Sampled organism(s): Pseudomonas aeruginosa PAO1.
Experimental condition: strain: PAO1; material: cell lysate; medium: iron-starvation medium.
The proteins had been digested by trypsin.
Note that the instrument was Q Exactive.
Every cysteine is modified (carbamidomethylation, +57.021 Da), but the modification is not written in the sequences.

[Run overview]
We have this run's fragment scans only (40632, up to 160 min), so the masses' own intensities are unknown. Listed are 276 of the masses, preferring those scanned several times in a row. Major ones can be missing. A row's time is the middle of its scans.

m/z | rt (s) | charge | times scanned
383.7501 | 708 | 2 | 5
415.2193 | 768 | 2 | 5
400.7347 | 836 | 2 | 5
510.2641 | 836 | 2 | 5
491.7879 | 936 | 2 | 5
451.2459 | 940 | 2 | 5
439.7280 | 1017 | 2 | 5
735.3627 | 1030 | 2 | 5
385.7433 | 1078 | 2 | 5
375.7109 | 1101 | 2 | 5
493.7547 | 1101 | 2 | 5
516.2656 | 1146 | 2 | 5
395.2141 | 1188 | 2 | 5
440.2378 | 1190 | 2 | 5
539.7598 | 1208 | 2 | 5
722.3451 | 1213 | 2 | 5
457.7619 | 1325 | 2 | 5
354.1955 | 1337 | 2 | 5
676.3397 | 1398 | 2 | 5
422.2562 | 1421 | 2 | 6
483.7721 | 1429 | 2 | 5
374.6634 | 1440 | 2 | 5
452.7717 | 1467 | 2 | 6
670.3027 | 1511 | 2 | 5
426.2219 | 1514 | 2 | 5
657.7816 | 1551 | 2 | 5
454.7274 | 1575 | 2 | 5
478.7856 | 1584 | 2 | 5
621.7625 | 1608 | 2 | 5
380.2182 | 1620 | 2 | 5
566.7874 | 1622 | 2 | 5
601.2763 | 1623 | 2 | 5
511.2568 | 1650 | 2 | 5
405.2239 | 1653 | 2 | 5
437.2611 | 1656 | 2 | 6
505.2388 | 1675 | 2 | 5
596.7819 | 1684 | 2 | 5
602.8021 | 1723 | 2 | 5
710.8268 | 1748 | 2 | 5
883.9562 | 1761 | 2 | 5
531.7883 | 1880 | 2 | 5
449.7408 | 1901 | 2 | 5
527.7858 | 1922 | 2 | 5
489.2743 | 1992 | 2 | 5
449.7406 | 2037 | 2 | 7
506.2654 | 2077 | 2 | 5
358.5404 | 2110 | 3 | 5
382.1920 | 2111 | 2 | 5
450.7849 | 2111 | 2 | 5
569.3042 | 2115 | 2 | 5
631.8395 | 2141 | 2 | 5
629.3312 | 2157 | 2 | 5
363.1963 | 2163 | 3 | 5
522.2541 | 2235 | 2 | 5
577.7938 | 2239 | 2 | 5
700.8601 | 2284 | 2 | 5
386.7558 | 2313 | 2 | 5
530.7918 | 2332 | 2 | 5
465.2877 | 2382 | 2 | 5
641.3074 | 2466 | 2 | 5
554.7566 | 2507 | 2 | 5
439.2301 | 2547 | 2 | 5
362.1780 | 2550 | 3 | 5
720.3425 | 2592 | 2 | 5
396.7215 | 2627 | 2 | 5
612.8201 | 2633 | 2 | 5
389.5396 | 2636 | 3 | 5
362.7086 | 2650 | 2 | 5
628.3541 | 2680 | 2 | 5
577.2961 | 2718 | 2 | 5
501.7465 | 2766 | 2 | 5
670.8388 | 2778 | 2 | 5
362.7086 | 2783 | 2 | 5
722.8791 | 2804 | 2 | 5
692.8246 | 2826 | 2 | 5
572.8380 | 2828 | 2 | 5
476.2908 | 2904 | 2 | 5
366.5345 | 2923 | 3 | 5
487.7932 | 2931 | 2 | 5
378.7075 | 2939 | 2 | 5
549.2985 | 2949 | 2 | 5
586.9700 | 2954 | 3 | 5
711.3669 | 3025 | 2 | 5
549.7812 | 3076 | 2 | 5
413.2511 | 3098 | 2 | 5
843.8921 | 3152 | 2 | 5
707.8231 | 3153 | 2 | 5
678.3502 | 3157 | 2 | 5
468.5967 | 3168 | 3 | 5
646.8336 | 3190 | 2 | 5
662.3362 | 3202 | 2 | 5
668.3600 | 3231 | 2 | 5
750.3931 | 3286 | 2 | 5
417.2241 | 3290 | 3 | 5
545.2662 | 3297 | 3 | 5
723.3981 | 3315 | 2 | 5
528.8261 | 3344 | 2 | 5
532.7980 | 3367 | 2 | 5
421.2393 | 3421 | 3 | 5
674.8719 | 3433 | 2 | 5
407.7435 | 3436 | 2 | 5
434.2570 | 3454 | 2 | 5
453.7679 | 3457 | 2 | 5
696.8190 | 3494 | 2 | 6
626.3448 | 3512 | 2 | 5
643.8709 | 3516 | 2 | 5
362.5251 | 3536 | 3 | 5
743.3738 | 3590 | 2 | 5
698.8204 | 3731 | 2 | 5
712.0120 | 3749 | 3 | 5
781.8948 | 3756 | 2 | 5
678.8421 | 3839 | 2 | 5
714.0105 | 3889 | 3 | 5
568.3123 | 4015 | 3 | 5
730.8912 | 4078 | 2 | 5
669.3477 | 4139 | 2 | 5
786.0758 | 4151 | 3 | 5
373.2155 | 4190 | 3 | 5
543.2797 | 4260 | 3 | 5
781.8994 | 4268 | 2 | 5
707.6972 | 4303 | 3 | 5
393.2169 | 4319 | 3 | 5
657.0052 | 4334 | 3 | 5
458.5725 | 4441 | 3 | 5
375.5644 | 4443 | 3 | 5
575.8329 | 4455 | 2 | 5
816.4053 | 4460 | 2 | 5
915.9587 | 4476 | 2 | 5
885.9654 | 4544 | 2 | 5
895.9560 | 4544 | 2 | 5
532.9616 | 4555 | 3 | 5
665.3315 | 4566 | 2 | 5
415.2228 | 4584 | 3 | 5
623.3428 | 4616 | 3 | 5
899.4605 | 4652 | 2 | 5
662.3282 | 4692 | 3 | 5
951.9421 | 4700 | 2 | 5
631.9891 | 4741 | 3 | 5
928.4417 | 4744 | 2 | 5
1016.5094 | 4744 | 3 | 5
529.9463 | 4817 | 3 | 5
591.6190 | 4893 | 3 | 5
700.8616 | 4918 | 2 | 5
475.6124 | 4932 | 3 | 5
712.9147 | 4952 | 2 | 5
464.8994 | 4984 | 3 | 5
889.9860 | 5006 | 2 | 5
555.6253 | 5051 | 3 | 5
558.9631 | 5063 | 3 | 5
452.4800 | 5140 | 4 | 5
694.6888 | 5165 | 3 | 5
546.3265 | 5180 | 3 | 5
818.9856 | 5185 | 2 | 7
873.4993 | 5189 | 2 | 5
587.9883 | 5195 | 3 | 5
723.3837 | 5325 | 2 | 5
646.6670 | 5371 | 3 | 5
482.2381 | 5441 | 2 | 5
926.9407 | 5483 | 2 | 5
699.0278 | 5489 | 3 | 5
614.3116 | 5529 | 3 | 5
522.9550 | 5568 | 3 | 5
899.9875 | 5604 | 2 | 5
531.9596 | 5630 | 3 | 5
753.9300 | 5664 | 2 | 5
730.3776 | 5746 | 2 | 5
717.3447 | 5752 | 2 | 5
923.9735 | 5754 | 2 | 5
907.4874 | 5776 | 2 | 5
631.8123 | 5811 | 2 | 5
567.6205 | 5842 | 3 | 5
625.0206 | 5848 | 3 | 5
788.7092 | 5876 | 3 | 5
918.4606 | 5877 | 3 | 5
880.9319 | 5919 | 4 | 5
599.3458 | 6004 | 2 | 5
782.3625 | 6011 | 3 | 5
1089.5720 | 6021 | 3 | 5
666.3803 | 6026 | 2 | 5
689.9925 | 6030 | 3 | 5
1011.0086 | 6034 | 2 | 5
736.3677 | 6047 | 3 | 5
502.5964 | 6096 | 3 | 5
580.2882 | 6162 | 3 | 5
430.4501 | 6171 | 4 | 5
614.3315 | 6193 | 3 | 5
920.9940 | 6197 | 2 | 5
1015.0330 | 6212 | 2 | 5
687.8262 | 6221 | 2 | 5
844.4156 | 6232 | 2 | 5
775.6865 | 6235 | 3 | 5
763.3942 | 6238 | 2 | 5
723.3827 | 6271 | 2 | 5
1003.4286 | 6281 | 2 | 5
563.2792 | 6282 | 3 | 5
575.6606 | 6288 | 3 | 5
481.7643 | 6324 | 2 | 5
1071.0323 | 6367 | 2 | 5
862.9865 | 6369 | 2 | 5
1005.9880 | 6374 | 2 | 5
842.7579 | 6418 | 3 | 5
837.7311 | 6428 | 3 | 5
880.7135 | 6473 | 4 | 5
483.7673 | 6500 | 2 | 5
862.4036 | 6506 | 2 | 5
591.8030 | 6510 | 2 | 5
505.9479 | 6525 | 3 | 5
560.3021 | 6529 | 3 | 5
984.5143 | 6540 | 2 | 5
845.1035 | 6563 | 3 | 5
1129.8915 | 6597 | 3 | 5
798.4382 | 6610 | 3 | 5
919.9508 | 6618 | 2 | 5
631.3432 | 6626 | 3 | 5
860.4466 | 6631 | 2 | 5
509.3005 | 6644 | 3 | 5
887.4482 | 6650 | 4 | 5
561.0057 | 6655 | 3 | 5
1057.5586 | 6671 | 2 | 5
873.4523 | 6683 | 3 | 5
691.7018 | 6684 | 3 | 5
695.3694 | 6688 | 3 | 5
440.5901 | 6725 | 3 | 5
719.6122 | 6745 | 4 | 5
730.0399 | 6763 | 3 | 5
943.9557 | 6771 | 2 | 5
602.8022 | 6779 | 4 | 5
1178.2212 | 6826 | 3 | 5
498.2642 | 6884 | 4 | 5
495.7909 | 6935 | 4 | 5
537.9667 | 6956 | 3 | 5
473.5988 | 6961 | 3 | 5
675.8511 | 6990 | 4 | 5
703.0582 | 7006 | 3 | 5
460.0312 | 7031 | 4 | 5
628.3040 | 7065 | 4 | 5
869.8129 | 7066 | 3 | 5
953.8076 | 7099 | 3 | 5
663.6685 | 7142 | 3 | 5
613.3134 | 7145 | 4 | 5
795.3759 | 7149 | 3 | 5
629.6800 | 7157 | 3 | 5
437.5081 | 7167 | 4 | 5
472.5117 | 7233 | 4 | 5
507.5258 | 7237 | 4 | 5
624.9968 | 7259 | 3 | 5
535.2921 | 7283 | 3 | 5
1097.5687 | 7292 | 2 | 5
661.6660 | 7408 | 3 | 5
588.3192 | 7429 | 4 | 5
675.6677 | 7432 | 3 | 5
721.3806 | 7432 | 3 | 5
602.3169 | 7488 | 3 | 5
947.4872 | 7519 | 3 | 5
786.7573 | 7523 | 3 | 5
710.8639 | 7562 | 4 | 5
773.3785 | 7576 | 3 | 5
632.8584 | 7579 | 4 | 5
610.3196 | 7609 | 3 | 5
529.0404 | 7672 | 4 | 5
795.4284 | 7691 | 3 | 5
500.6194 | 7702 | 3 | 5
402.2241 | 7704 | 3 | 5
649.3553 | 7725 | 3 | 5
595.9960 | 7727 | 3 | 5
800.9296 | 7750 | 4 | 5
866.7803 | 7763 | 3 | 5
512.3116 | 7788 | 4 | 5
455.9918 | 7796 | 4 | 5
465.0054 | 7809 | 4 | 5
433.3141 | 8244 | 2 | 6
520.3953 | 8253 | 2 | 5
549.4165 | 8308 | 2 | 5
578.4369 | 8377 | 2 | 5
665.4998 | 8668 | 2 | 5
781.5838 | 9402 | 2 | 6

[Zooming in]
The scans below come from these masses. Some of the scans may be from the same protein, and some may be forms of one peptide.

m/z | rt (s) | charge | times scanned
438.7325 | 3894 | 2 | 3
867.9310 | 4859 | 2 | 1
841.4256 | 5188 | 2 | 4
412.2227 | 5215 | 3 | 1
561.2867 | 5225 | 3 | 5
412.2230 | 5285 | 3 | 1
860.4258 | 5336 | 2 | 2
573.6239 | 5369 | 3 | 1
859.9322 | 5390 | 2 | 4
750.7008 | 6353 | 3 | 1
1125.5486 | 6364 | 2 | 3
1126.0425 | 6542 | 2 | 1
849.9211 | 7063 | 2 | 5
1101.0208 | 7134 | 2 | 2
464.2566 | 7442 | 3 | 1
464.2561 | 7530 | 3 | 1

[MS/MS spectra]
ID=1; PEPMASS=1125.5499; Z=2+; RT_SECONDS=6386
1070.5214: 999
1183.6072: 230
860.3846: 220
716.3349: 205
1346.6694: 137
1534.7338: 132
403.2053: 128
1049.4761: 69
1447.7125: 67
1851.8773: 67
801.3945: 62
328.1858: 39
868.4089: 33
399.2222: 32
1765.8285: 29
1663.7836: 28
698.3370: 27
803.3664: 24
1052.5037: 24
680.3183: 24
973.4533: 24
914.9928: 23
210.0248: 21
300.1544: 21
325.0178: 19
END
Sequences that fit:
1) VDLASTESTYLPIGSPTDNNR [0.99]
From: PvdL (pvdL, Q9I157)
Fragment assignments:
mz,ion
300.1544,internal DLA
328.1858,b3
399.2222,b4
403.2053,y3
698.3370,b7-H2O
716.3349,b7
803.3664,b8
860.3846,y8
973.4533,y9
1049.4761,b10-H2O
1052.5037,y10-H2O
1070.5214,y10
1183.6072,y11
1346.6694,y12
1447.7125,b14
1534.7338,b15
1663.7836,y15
1851.8773,y17

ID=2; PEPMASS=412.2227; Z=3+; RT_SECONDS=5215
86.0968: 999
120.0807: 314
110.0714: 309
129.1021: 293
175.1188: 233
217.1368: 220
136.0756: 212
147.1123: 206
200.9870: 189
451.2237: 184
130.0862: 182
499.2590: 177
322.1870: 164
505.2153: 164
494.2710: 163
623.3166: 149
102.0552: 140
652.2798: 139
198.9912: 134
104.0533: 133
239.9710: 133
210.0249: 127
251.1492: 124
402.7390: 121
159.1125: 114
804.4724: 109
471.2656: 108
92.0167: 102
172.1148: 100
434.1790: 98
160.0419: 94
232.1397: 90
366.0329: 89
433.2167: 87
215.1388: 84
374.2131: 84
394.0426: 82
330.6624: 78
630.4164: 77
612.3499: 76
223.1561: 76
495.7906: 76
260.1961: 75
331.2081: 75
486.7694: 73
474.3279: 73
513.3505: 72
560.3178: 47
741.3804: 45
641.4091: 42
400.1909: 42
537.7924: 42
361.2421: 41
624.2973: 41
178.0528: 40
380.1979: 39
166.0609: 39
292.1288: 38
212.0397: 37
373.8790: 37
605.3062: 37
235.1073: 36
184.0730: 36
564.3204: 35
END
Sequences that fit:
1) RADGVLEYVGR [0.99]
From: PvdL (pvdL, Q9I157)
Fragment assignments:
mz,ion
86.0968,immonium L/I
102.0552,immonium E
136.0756,immonium Y
175.1188,y1
232.1397,y2
331.2081,y3
400.1909,b4
471.2656,a5
494.2710,y4
499.2590,b5
605.3062,y5-H2O
612.3499,b6
623.3166,y5
741.3804,b7

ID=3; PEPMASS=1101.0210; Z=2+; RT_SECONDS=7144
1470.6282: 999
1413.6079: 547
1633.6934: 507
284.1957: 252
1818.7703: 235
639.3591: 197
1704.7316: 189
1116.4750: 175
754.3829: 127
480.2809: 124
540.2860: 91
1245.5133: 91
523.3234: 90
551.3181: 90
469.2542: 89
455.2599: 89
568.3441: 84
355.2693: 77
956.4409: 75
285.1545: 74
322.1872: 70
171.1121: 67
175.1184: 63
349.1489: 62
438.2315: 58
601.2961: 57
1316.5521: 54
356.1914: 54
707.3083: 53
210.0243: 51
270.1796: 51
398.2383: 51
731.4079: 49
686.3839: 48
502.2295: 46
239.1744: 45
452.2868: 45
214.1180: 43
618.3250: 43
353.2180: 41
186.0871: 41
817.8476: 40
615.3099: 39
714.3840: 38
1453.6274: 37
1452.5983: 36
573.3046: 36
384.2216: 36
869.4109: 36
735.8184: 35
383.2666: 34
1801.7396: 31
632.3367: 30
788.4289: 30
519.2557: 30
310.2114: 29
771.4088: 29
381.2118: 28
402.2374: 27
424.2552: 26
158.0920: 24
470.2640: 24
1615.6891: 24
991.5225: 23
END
Sequences that fit:
1) IGLVNAYGPAECSDDVAFFR [0.99]
From: PvdL (pvdL, Q9I157)
Fragment assignments:
mz,ion
158.0920,y1-NH3
171.1121,b2
175.1184,y1
186.0871,internal NA
214.1180,internal VN
270.1796,internal GLV
284.1957,b3
285.1545,internal VNA
322.1872,y2
349.1489,internal NAY
355.2693,a4
383.2666,b4
384.2216,internal GLVN
398.2383,internal LVNA
469.2542,y3
480.2809,b5-NH3
540.2860,y4
551.3181,b6-NH3
568.3441,b6
639.3591,y5
707.3083,y12²⁺
714.3840,b7-NH3
731.4079,b7
735.8184,y13²⁺
754.3829,y6
771.4088,b8-NH3
788.4289,b8
869.4109,y7
956.4409,y8
1116.4750,y9
1245.5133,y10
1316.5521,y11
1413.6079,y12
1470.6282,y13
1615.6891,y14-H2O
1633.6934,y14
1704.7316,y15
1801.7396,y16-NH3
1818.7703,y16

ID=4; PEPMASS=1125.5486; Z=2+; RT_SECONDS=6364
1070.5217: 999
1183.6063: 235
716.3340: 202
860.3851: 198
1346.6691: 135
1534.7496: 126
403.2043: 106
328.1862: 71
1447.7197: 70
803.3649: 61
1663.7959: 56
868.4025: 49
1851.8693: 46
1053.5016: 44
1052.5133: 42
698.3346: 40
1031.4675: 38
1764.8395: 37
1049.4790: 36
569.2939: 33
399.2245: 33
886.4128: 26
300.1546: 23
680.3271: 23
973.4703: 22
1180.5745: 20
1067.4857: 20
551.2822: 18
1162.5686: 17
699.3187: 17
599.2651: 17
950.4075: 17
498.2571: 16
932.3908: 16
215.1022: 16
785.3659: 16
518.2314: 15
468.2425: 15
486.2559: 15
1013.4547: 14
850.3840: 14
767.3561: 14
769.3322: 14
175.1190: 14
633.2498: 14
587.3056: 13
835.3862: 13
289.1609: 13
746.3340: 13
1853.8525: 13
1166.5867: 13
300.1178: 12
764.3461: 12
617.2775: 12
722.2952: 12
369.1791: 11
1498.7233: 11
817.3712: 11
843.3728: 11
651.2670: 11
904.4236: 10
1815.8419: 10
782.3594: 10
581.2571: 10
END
Same precursor as scan 1 and at about the same time. Shared peaks include scan 1's y3, y8, y9, y10, y11, y12, y15 and y17.
Sequences that fit:
1) VDLASTESTYLPIGSPTDNNR [0.99]
From: PvdL (pvdL, Q9I157)
Fragment assignments:
mz,ion
175.1190,y1
215.1022,b2
289.1609,y2
300.1546,internal DLA
328.1862,b3
399.2245,b4
403.2043,y3
468.2425,b5-H2O
486.2559,b5
518.2314,y4
569.2939,b6-H2O
587.3056,b6
698.3346,b7-H2O
785.3659,b8-H2O
860.3851,y8
886.4128,b9-H2O
904.4236,b9
973.4703,y9
1049.4790,b10-H2O
1052.5133,y10-H2O
1053.5016,y10-NH3
1067.4857,b10
1070.5217,y10
1162.5686,b11-H2O
1166.5867,y11-NH3
1180.5745,b11
1183.6063,y11
1346.6691,y12
1447.7197,b14
1534.7496,b15
1663.7959,y15
1764.8395,y16
1851.8693,y17

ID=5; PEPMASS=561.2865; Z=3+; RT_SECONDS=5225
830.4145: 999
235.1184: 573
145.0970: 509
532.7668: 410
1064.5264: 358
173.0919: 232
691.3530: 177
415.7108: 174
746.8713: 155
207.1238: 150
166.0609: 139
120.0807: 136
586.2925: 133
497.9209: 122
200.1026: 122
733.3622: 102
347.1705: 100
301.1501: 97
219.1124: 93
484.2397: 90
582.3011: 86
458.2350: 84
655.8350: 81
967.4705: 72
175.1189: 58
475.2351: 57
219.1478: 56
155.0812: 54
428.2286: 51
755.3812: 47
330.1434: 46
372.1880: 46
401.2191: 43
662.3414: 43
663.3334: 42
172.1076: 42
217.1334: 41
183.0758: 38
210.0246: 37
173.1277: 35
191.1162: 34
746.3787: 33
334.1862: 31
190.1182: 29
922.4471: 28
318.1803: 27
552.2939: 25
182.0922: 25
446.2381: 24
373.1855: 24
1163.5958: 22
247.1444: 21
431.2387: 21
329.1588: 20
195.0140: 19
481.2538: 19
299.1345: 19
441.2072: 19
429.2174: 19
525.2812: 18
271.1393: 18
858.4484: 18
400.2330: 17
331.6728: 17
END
Sequences that fit:
1) TAQAFVPHPFGAPGER [0.99]
From: PvdL (pvdL, Q9I157)
Fragment assignments:
mz,ion
120.0807,immonium F
145.0970,a2
155.0812,b2-H2O
172.1076,internal AQ-CO
173.0919,b2
175.1189,y1
191.1162,internal AF-CO
200.1026,internal AQ
207.1238,internal PH-CO
219.1124,internal AF
219.1478,internal FV-CO
235.1184,internal PH
247.1444,internal FV
271.1393,internal AQA
301.1501,b3
318.1803,internal AFV
334.1862,internal VPH
347.1705,internal QAF
372.1880,b4
373.1855,internal PFGA
415.7108,y8²⁺
431.2387,internal VPHP
441.2072,y4-NH3
446.2381,internal QAFV
458.2350,y4
475.2351,y9-H2O²⁺
481.2538,internal FVPH
484.2397,y9²⁺
532.7668,y10²⁺
582.3011,y11²⁺
586.2925,y6
655.8350,y12²⁺
691.3530,y13²⁺
733.3622,y7
746.3787,y14-H2O²⁺
746.8713,y14-NH3²⁺
755.3812,y14²⁺
830.4145,y8
967.4705,y9
1064.5264,y10
1163.5958,y11

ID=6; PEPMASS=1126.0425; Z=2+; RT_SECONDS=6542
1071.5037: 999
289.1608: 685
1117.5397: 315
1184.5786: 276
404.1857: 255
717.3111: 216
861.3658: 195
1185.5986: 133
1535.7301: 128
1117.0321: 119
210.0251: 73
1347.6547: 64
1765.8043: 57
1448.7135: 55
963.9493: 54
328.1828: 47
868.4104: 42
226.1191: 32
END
Against scan 1, the neutral mass is about 0.99 Da heavier. The peaks in common include that scan's b3. Moved by the same mass: that scan's y3 to 404.1857, y8 to 861.3658, y10 to 1071.5037, y11 to 1184.5786, y12 to 1347.6547.
Sequences that fit:
1) VDLASTESTYLPIGSPTDN[Deamidated]NR [0.98]
From: PvdL (pvdL, Q9I157)
Fragment assignments:
mz,ion
289.1608,y2
328.1828,b3
404.1857,y3
717.3111,y6
861.3658,y8
1071.5037,y10
1117.0321,prec-H2O²⁺
1117.5397,prec-NH3²⁺
1184.5786,y11
1347.6547,y12
1448.7135,y13
1535.7301,y14
1765.8043,y16

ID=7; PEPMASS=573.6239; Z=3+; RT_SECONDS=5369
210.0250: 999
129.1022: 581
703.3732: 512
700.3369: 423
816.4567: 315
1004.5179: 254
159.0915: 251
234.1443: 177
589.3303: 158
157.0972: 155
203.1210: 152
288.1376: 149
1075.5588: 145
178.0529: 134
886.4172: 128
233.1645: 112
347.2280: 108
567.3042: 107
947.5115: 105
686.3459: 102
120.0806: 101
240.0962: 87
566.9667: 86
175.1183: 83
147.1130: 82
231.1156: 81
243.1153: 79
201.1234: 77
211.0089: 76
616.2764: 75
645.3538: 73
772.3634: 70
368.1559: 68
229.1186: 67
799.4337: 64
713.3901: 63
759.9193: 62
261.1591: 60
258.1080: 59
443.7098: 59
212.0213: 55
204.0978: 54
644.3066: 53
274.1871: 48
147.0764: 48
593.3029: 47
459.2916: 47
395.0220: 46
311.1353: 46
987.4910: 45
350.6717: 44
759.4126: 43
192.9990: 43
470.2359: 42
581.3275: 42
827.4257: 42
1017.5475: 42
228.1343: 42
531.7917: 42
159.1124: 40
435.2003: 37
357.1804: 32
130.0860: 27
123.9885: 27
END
Sequences that fit:
1) GVMVEQAGMLNNQLSK [0.99]
From: PvdL (pvdL, Q9I157)
Fragment assignments:
mz,ion
129.1022,a2
130.0860,y1-NH3
147.1130,y1
157.0972,b2
201.1234,internal LS
203.1210,internal VM-CO
228.1343,internal LN
229.1186,internal VE
231.1156,internal VM
234.1443,y2
240.0962,internal EQ-H2O
258.1080,internal EQ
288.1376,b3
347.2280,y3
470.2359,internal LNNQ
589.3303,y5
593.3029,y11-H2O²⁺
644.3066,b6
686.3459,y6-NH3
703.3732,y6
772.3634,b8
799.4337,y7-NH3
816.4567,y7
987.4910,y9-NH3
1004.5179,y9
1075.5588,y10

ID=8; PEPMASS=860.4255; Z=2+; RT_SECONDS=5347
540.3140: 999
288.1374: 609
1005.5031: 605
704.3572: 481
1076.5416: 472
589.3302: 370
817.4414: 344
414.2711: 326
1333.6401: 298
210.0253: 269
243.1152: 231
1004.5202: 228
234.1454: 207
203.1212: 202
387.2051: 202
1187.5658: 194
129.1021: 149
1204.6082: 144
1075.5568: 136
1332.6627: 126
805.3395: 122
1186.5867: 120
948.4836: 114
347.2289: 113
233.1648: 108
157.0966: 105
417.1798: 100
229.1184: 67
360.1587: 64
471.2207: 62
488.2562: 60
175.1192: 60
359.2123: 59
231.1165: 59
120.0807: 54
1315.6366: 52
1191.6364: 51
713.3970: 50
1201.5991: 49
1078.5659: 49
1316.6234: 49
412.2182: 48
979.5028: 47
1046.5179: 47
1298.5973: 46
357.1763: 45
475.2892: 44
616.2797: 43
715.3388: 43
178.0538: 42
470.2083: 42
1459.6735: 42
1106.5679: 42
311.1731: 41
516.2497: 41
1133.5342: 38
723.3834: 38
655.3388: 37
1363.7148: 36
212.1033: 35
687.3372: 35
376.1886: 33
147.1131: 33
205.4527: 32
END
Compared with scan 7, this peptide measures about 0.99 Da heavier. Shared peaks include that scan's b2, b3, y1, y2, y3 and y5. Shifted by that mass: scan 7's y6 to 704.3572, y7 to 817.4414, y9 to 1005.5031, y10 to 1076.5416.
Sequences that fit:
1) GVMVEQAGMLN[Deamidated]NQLSK [0.95]
From: PvdL (pvdL, Q9I157)
Fragment assignments:
mz,ion
129.1021,a2
147.1131,y1
157.0966,b2
203.1212,internal VM-CO
229.1184,internal VE
231.1165,internal VM
234.1454,y2
288.1374,b3
347.2289,y3
357.1763,internal VEQ
359.2123,a4
360.1587,internal MVE
387.2051,b4
417.1798,internal GMLN[Deamidated]
471.2207,internal LN[Deamidated]NQ
475.2892,y4
488.2562,a5
516.2497,b5
589.3302,y5
687.3372,y6-NH3
704.3572,y6
715.3388,b7
817.4414,y7
948.4836,y8
1005.5031,y9
1076.5416,y10
1186.5867,y11-H2O
1187.5658,y11-NH3
1204.6082,y11
1315.6366,y12-H2O
1316.6234,y12-NH3
1333.6401,y12

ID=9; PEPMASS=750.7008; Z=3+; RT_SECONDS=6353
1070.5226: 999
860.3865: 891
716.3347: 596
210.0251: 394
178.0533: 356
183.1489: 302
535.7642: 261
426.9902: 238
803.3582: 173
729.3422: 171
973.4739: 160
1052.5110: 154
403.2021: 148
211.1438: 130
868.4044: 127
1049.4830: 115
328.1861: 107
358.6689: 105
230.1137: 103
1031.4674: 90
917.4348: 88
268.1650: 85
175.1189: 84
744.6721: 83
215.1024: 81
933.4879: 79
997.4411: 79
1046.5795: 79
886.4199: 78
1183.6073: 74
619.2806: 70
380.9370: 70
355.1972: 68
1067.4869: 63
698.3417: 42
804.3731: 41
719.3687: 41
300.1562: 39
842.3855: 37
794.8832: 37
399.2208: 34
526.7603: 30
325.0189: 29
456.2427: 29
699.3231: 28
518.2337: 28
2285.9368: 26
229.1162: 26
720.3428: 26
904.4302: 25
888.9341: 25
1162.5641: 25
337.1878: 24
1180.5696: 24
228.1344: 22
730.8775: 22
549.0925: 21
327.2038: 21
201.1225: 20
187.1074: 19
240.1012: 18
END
The same neutral mass as scan 4, in a different charge state and at about the same time. Shared peaks include scan 4's b11, y1, y3, y4, y8, y9, y10 and y11.
Sequences that fit:
1) VDLASTESTYLPIGSPTDNNR [0.99]
From: PvdL (pvdL, Q9I157)
Fragment assignments:
mz,ion
175.1189,y1
183.1489,internal LP-CO
187.1074,a2
201.1225,internal DL-CO
211.1438,internal LP
215.1024,b2
229.1162,internal DL
268.1650,internal PIG
300.1562,internal DLA
328.1861,b3
355.1972,internal PIGS
358.6689,y6²⁺
399.2208,b4
403.2021,y3
518.2337,y4
526.7603,y10-H2O²⁺
535.7642,y10²⁺
619.2806,y5
698.3417,b7-H2O
803.3582,y7
842.3855,y8-H2O
860.3865,y8
886.4199,b9-H2O
904.4302,b9
917.4348,y17-H2O²⁺
973.4739,y9
1049.4830,b10-H2O
1052.5110,y10-H2O
1067.4869,b10
1070.5226,y10
1162.5641,b11-H2O
1180.5696,b11
1183.6073,y11

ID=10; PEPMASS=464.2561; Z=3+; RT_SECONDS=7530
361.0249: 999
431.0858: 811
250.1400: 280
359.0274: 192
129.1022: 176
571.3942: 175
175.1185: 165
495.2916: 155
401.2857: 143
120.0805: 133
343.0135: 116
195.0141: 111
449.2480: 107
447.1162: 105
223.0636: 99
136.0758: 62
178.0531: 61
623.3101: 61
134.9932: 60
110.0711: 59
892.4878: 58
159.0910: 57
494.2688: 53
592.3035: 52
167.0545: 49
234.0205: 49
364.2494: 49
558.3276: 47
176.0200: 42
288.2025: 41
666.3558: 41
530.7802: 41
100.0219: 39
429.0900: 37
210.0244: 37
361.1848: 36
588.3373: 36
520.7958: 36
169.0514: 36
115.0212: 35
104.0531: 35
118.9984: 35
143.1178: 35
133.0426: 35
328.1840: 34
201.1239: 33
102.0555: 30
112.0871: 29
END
Relative to scan 2, the neutral mass is about 156.10 Da heavier. Recurring here: that scan's y1, y4 and y5.
Sequences that fit:
1) RRADGVLEYVGR [0.99]
From: PvdL (pvdL, Q9I157)
Fragment assignments:
mz,ion
102.0555,immonium E
112.0871,immonium R-NH3
136.0758,immonium Y
175.1185,y1
250.1400,b4²⁺
328.1840,b6²⁺
449.2480,b8²⁺
494.2688,y4
530.7802,b9²⁺
623.3101,y5
892.4878,y8

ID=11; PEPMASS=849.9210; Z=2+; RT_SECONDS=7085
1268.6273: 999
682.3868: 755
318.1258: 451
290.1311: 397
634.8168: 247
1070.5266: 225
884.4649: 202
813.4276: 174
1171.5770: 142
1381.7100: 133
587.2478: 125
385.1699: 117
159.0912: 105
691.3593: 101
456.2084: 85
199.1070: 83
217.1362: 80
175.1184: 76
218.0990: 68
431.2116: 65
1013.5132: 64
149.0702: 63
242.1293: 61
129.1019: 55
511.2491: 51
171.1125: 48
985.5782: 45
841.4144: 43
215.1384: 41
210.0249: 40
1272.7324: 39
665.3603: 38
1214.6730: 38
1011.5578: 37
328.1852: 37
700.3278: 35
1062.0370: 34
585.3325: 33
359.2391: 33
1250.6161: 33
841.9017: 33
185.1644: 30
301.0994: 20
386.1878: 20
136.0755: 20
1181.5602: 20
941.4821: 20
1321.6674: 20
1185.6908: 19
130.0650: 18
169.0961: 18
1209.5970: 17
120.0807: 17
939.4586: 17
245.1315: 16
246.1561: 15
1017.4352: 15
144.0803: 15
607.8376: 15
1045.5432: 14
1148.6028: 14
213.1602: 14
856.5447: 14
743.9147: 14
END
Sequences that fit:
1) WMLPTGEAMPPELAR [0.99]
From: PvdL (pvdL, Q9I157)
Fragment assignments:
mz,ion
159.0912,immonium W
171.1125,internal PT-CO
175.1184,y1
199.1070,internal PT
217.1362,internal ML-CO
245.1315,internal ML
246.1561,y2
290.1311,a2
318.1258,b2
359.2391,y3
385.1699,internal PTGE
431.2116,b3
456.2084,internal PTGEA
585.3325,y5
587.2478,internal PTGEAM
634.8168,y12²⁺
665.3603,y6-NH3
682.3868,y6
691.3593,y13²⁺
813.4276,y7
884.4649,y8
1013.5132,y9
1070.5266,y10
1171.5770,y11
1250.6161,y12-H2O
1268.6273,y12
1381.7100,y13

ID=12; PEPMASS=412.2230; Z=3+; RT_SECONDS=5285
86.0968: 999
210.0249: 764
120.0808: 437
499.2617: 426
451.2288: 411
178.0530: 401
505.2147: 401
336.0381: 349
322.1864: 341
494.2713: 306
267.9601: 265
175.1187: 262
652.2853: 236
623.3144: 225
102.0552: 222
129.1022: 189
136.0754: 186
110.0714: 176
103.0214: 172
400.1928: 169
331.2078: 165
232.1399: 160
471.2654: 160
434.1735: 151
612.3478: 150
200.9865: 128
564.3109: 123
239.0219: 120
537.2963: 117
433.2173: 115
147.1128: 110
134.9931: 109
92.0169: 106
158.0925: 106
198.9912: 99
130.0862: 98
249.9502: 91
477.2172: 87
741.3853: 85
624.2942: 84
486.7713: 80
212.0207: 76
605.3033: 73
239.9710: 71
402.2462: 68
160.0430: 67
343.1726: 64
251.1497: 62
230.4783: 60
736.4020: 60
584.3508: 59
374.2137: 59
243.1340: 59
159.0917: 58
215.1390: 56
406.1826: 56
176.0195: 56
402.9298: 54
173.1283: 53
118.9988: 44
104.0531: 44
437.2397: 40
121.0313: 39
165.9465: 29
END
The same precursor as scan 2. Recurring here: that scan's b5, b6, b7, y1, y2, y3, y4 and y5.
Sequences that fit:
1) RADGVLEYVGR [0.99]
From: PvdL (pvdL, Q9I157)
Fragment assignments:
mz,ion
86.0968,immonium L/I
102.0552,immonium E
136.0754,immonium Y
158.0925,y1-NH3
175.1187,y1
232.1399,y2
331.2078,y3
343.1726,b3
400.1928,b4
471.2654,a5
494.2713,y4
499.2617,b5
584.3508,a6
605.3033,y5-H2O
612.3478,b6
623.3144,y5
736.4020,y6
741.3853,b7

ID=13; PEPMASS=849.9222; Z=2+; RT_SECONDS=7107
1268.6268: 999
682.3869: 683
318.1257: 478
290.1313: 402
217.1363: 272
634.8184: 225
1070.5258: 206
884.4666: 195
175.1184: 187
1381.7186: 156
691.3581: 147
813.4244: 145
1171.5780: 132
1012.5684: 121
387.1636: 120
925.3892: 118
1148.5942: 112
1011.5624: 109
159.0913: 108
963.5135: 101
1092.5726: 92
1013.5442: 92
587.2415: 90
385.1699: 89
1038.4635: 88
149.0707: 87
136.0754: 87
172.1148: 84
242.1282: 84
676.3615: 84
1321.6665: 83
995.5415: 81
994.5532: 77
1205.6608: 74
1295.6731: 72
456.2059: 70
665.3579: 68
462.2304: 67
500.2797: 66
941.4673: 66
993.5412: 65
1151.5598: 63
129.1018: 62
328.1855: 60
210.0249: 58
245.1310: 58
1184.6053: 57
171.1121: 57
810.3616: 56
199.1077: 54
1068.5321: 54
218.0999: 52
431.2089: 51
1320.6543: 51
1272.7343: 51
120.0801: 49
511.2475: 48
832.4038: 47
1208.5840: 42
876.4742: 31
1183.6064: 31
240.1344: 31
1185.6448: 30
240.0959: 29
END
The same precursor as scan 11 and at about the same time. Shared peaks include that scan's y7, y8, y10, y11, y12, y12²⁺, y13 and y13²⁺.
Sequences that fit:
1) WMLPTGEAMPPELAR [0.99]
From: PvdL (pvdL, Q9I157)
Fragment assignments:
mz,ion
159.0913,immonium W
171.1121,internal PT-CO
175.1184,y1
199.1077,internal PT
217.1363,internal ML-CO
245.1310,internal ML
290.1313,a2
318.1257,b2
385.1699,internal PTGE
431.2089,b3
456.2059,internal PTGEA
634.8184,y12²⁺
665.3579,y6-NH3
682.3869,y6
691.3581,y13²⁺
813.4244,y7
884.4666,y8
1070.5258,y10
1171.5780,y11
1268.6268,y12
1381.7186,y13

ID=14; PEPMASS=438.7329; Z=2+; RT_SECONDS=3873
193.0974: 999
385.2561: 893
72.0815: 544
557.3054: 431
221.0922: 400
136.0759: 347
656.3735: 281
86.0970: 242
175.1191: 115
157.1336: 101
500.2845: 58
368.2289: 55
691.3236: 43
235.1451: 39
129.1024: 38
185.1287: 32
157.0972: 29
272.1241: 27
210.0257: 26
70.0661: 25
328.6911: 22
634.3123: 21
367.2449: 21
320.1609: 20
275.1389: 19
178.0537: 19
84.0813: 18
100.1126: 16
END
Sequences that fit:
1) GYVGDPLR [0.99]
From: PvdL (pvdL, Q9I157)
Fragment assignments:
mz,ion
70.0661,immonium P
72.0815,immonium V
86.0970,immonium L/I
129.1024,internal VG-CO
136.0759,immonium Y
157.0972,internal VG
175.1191,y1
193.0974,a2
221.0922,b2
272.1241,internal VGD
320.1609,b3
328.6911,y6²⁺
367.2449,y3-H2O
368.2289,y3-NH3
385.2561,y3
500.2845,y4
557.3054,y5
656.3735,y6

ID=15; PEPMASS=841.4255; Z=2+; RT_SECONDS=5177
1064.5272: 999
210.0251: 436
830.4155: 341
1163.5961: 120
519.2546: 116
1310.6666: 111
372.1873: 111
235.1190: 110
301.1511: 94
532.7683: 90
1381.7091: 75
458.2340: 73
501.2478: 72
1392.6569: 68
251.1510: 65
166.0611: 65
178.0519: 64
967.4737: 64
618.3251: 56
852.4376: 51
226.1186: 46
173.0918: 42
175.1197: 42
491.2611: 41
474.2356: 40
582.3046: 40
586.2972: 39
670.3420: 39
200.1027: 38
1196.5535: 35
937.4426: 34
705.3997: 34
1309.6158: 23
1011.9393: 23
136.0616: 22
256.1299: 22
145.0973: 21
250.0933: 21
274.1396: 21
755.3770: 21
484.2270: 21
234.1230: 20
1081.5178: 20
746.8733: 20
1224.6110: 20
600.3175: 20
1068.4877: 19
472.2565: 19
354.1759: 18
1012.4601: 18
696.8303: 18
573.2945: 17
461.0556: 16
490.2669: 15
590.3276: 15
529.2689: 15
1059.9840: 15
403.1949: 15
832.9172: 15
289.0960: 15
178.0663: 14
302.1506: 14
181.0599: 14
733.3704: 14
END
The same neutral mass as scan 5, in a different charge state. Recurring here: scan 5's y7, y8, y9, y10, y10²⁺, y11, y11²⁺ and y14²⁺.
Sequences that fit:
1) TAQAFVPHPFGAPGER [0.99]
From: PvdL (pvdL, Q9I157)
Fragment assignments:
mz,ion
145.0973,a2
173.0918,b2
175.1197,y1
200.1027,internal AQ
226.1186,internal GAP
235.1190,internal PH
301.1511,b3
302.1506,internal PFG
354.1759,b4-H2O
372.1873,b4
458.2340,y4
491.2611,a5
501.2478,b5-H2O
519.2546,b5
529.2689,y5
532.7683,y10²⁺
573.2945,y11-H2O²⁺
582.3046,y11²⁺
586.2972,y6
590.3276,a6
600.3175,b6-H2O
618.3251,b6
733.3704,y7
746.8733,y14-NH3²⁺
755.3770,y14²⁺
830.4155,y8
832.9172,prec-NH3²⁺
852.4376,b8
967.4737,y9
1064.5272,y10
1163.5961,y11
1224.6110,b12
1310.6666,y12
1381.7091,y13

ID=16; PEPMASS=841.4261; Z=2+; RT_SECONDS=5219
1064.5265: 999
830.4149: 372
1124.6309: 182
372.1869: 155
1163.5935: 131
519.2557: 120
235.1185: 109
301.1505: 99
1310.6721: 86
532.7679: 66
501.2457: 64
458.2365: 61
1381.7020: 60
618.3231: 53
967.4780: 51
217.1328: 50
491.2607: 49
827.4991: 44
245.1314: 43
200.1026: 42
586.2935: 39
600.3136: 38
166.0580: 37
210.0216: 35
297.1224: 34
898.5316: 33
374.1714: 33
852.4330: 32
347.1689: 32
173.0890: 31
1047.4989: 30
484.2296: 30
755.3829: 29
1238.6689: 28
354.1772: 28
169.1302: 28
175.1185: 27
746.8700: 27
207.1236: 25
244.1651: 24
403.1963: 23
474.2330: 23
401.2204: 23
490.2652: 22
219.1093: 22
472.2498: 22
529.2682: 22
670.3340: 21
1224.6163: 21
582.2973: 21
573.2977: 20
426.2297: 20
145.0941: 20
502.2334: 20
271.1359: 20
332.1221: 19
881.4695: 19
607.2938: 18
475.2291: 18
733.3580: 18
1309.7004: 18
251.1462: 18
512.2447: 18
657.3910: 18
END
Same neutral mass as scan 5, at another charge and at about the same time. Recurring here: that scan's y7, y8, y9, y10, y10²⁺, y11, y11²⁺ and y14²⁺.
Sequences that fit:
1) TAQAFVPHPFGAPGER [0.99]
From: PvdL (pvdL, Q9I157)
Fragment assignments:
mz,ion
173.0890,b2
175.1185,y1
200.1026,internal AQ
207.1236,internal PH-CO
235.1185,internal PH
301.1505,b3
347.1689,internal QAF
354.1772,b4-H2O
372.1869,b4
458.2365,y4
491.2607,a5
501.2457,b5-H2O
502.2334,b5-NH3
512.2447,y5-NH3
519.2557,b5
529.2682,y5
532.7679,y10²⁺
573.2977,y11-H2O²⁺
582.2973,y11²⁺
586.2935,y6
600.3136,b6-H2O
607.2938,internal PHPFGA
618.3231,b6
733.3580,y7
746.8700,y14-NH3²⁺
755.3829,y14²⁺
830.4149,y8
852.4330,b8
967.4780,y9
1047.4989,y10-NH3
1064.5265,y10
1163.5935,y11
1224.6163,b12
1310.6721,y12
1381.7020,y13

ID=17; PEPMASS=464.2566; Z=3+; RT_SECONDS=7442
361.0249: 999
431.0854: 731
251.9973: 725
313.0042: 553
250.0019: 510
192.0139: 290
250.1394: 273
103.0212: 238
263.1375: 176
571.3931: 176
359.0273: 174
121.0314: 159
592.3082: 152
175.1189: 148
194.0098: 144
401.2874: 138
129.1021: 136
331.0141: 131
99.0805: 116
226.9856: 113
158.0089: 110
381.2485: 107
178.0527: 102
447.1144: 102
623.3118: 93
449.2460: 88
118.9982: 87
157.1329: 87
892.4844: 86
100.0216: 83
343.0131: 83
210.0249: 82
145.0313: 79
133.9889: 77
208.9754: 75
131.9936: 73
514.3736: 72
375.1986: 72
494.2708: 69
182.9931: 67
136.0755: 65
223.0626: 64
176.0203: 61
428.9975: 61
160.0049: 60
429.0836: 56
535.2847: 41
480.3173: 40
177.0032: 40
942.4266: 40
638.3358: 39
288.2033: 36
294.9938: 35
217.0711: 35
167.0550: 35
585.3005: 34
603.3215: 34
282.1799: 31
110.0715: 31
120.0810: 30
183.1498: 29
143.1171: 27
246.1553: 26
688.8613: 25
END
The same precursor as scan 10. The peaks in common include scan 10's b4²⁺, b8²⁺, y1, y4, y5 and y8.
Sequences that fit:
1) RRADGVLEYVGR [0.90]
From: PvdL (pvdL, Q9I157)
Fragment assignments:
mz,ion
136.0755,immonium Y
175.1189,y1
250.1394,b4²⁺
449.2460,b8²⁺
494.2708,y4
623.3118,y5
638.3358,b6-NH3
892.4844,y8

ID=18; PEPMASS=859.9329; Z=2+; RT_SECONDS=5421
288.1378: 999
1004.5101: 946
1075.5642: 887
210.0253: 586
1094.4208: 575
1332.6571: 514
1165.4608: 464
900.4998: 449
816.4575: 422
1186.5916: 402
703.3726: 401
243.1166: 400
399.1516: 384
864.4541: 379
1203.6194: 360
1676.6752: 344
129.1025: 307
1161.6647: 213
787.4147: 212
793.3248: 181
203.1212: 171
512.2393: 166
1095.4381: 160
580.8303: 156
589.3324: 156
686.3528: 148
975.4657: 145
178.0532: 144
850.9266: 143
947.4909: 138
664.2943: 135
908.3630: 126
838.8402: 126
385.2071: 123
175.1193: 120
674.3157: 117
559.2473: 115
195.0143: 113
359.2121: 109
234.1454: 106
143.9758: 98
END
Same neutral mass as scan 7, at another charge. Recurring here: that scan's b3, y2, y5, y6, y7, y9 and y10.
Sequences that fit:
1) GVMVEQAGMLNNQLSK [0.99]
From: PvdL (pvdL, Q9I157)
Fragment assignments:
mz,ion
129.1025,a2
234.1454,y2
288.1378,b3
589.3324,y5
686.3528,y6-NH3
703.3726,y6
816.4575,y7
850.9266,prec-H2O²⁺
947.4909,y8
1004.5101,y9
1075.5642,y10
1186.5916,y11-NH3
1203.6194,y11
1332.6571,y12

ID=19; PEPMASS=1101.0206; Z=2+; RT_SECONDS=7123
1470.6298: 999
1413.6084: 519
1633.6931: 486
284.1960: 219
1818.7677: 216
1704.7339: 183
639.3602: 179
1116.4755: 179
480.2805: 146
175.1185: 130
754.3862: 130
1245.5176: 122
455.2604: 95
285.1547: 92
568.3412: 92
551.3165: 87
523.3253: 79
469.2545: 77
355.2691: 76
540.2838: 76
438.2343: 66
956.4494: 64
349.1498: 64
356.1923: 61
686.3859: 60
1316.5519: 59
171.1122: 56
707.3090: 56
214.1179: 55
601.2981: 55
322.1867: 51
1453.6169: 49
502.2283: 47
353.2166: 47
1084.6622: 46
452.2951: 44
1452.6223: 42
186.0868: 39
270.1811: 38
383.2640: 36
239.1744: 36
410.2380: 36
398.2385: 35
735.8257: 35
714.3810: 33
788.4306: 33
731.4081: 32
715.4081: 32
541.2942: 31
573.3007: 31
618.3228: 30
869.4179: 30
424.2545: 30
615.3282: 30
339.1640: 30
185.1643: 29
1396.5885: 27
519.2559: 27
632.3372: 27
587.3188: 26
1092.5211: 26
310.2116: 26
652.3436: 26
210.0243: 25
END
The same precursor as scan 3 and at about the same time. Shared peaks include scan 3's y10, y11, y12, y12²⁺, y13, y14, y15 and y16.
Sequences that fit:
1) IGLVNAYGPAECSDDVAFFR [0.99]
From: PvdL (pvdL, Q9I157)
Fragment assignments:
mz,ion
171.1122,b2
175.1185,y1
186.0868,internal NA
214.1179,internal VN
270.1811,internal GLV
284.1960,b3
285.1547,internal VNA
322.1867,y2
349.1498,internal NAY
355.2691,a4
383.2640,b4
398.2385,internal LVNA
469.2545,y3
480.2805,b5-NH3
551.3165,b6-NH3
568.3412,b6
639.3602,y5
707.3090,y12²⁺
714.3810,b7-NH3
731.4081,b7
754.3862,y6
788.4306,b8
869.4179,y7
956.4494,y8
1116.4755,y9
1245.5176,y10
1316.5519,y11
1396.5885,y12-NH3
1413.6084,y12
1452.6223,y13-H2O
1453.6169,y13-H2O iso1
1470.6298,y13
1633.6931,y14
1704.7339,y15
1818.7677,y16

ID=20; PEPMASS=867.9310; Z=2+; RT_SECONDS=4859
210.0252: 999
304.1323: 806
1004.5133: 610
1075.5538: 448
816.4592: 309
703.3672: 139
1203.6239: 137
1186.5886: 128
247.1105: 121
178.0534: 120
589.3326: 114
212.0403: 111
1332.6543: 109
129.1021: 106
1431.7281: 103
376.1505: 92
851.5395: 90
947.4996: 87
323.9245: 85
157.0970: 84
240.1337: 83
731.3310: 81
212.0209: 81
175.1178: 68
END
Against scan 18, the neutral mass is about 16.00 Da heavier. The peaks in common include scan 18's y5, y6, y7, y8, y9, y10, y11 and y12. Shifted by that mass: that scan's b3 to 304.1323.
Sequences that fit:
1) GVM[Oxidation]VEQAGMLNNQLSK [0.99]
From: PvdL (pvdL, Q9I157)
Fragment assignments:
mz,ion
129.1021,a2
157.0970,b2
240.1337,b3-CH4SO
247.1105,internal VM[Oxidation]
304.1323,b3
376.1505,internal M[Oxidation]VE
589.3326,y5
703.3672,y6
731.3310,b7
816.4592,y7
947.4996,y8
1004.5133,y9
1075.5538,y10
1186.5886,y11-NH3
1203.6239,y11
1332.6543,y12
1431.7281,y13

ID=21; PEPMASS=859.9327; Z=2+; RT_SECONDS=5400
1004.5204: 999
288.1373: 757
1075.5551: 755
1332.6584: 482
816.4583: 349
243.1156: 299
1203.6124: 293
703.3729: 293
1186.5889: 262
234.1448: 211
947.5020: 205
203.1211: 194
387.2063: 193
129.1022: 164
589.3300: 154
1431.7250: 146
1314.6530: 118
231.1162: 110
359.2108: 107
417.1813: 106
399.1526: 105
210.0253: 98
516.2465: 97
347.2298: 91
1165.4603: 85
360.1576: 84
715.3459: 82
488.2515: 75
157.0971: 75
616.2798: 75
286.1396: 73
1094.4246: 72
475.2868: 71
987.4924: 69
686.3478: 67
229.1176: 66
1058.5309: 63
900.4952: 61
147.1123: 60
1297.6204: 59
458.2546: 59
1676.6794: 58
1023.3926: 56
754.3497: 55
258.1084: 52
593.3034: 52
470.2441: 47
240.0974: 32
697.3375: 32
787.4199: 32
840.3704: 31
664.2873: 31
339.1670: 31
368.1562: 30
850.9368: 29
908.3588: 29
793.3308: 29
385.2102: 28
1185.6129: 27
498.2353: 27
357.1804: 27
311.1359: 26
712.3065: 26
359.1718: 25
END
The same precursor as scan 18 and at about the same time. Recurring here: scan 18's y5, y6, y7, y8, y9, y10, y11 and y12.
Sequences that fit:
1) GVMVEQAGMLNNQLSK [0.99]
From: PvdL (pvdL, Q9I157)
Fragment assignments:
mz,ion
129.1022,a2
147.1123,y1
157.0971,b2
203.1211,internal VM-CO
229.1176,internal VE
231.1162,internal VM
234.1448,y2
240.0974,internal EQ-H2O
258.1084,internal EQ
288.1373,b3
347.2298,y3
359.1718,internal MLN
359.2108,a4
360.1576,internal MVE
387.2063,b4
475.2868,y4
488.2515,a5
498.2353,b5-H2O
516.2465,b5
589.3300,y5
593.3034,y11-H2O²⁺
686.3478,y6-NH3
697.3375,b7-H2O
703.3729,y6
715.3459,b7
754.3497,b8-H2O
816.4583,y7
947.5020,y8
987.4924,y9-NH3
1004.5204,y9
1058.5309,y10-NH3
1075.5551,y10
1185.6129,y11-H2O
1186.5889,y11-NH3
1203.6124,y11
1314.6530,y12-H2O
1332.6584,y12
1431.7250,y13

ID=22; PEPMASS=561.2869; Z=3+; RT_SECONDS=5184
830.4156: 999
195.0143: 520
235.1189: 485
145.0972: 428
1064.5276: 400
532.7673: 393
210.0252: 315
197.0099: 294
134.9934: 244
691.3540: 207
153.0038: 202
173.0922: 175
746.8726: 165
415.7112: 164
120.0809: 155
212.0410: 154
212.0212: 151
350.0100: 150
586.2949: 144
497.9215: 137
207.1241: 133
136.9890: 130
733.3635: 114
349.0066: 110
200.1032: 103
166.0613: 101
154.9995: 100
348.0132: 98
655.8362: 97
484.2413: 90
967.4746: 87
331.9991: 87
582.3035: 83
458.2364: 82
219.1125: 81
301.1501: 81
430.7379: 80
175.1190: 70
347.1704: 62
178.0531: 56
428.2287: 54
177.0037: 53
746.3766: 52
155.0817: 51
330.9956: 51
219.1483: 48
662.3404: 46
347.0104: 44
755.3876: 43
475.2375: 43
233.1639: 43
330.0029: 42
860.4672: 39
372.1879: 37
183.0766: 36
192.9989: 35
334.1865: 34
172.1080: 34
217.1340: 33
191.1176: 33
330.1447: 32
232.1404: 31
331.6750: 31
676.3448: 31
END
The same precursor as scan 5. Recurring here: scan 5's y9, y9²⁺, y10, y10²⁺, y11²⁺, y12²⁺, y13²⁺ and y14²⁺.
Sequences that fit:
1) TAQAFVPHPFGAPGER [0.99]
From: PvdL (pvdL, Q9I157)
Fragment assignments:
mz,ion
120.0809,immonium F
145.0972,a2
155.0817,b2-H2O
172.1080,internal AQ-CO
173.0922,b2
175.1190,y1
191.1176,internal AF-CO
200.1032,internal AQ
207.1241,internal PH-CO
219.1125,internal AF
235.1189,internal PH
301.1501,b3
334.1865,internal VPH
347.1704,internal QAF
372.1879,b4
415.7112,y8²⁺
458.2364,y4
475.2375,y9-H2O²⁺
484.2413,y9²⁺
532.7673,y10²⁺
582.3035,y11²⁺
586.2949,y6
655.8362,y12²⁺
691.3540,y13²⁺
733.3635,y7
746.3766,y14-H2O²⁺
746.8726,y14-NH3²⁺
755.3876,y14²⁺
830.4156,y8
967.4746,y9
1064.5276,y10

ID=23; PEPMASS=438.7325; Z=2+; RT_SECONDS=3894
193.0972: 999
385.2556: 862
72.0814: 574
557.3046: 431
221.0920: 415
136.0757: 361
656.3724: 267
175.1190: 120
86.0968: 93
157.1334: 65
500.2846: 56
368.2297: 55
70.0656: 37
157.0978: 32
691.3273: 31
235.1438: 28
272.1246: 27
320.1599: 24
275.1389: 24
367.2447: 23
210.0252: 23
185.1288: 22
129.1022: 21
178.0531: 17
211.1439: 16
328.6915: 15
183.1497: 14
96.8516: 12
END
The same precursor as scan 14 and at about the same time. Shared peaks include scan 14's b2, b3, y1, y3, y4, y5, y6 and y6²⁺.
Sequences that fit:
1) GYVGDPLR [0.99]
From: PvdL (pvdL, Q9I157)
Fragment assignments:
mz,ion
70.0656,immonium P
72.0814,immonium V
86.0968,immonium L/I
129.1022,internal VG-CO
136.0757,immonium Y
157.0978,internal VG
175.1190,y1
183.1497,internal PL-CO
193.0972,a2
211.1439,internal PL
221.0920,b2
272.1246,internal VGD
320.1599,b3
328.6915,y6²⁺
367.2447,y3-H2O
368.2297,y3-NH3
385.2556,y3
500.2846,y4
557.3046,y5
656.3724,y6

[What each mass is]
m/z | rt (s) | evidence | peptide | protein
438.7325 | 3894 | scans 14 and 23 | GYVGDPLR | pvdL
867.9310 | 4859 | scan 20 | GVM[Oxidation]VEQAGMLNNQLSK | pvdL
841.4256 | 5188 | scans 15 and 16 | TAQAFVPHPFGAPGER | pvdL
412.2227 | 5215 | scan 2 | RADGVLEYVGR | pvdL
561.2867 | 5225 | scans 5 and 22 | TAQAFVPHPFGAPGER | pvdL
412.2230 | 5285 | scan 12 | RADGVLEYVGR | pvdL
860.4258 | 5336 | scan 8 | GVMVEQAGMLN[Deamidated]NQLSK | pvdL
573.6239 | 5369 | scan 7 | GVMVEQAGMLNNQLSK | pvdL
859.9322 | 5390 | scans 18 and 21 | GVMVEQAGMLNNQLSK | pvdL
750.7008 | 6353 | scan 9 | VDLASTESTYLPIGSPTDNNR | pvdL
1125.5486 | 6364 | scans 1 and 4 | VDLASTESTYLPIGSPTDNNR | pvdL
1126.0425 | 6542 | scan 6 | VDLASTESTYLPIGSPTDN[Deamidated]NR | pvdL
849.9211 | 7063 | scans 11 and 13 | WMLPTGEAMPPELAR | pvdL
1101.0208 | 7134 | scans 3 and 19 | IGLVNAYGPAECSDDVAFFR | pvdL
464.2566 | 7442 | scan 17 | RRADGVLEYVGR | pvdL
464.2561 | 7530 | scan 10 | RRADGVLEYVGR | pvdL

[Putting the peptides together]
- Scans 1, 2, 3, 4, 5, 6, 7, 8, 9, 10, 11, 12, 13, 14, 15, 16, 17, 18, 19, 20, 21, 22 and 23: 8 peptides of PvdL (pvdL, Q9I157). These scans cover residues 3879-3894, 3980-3994, 4003-4043, 4076-4099 and 4109-4120 of its 4342 residues.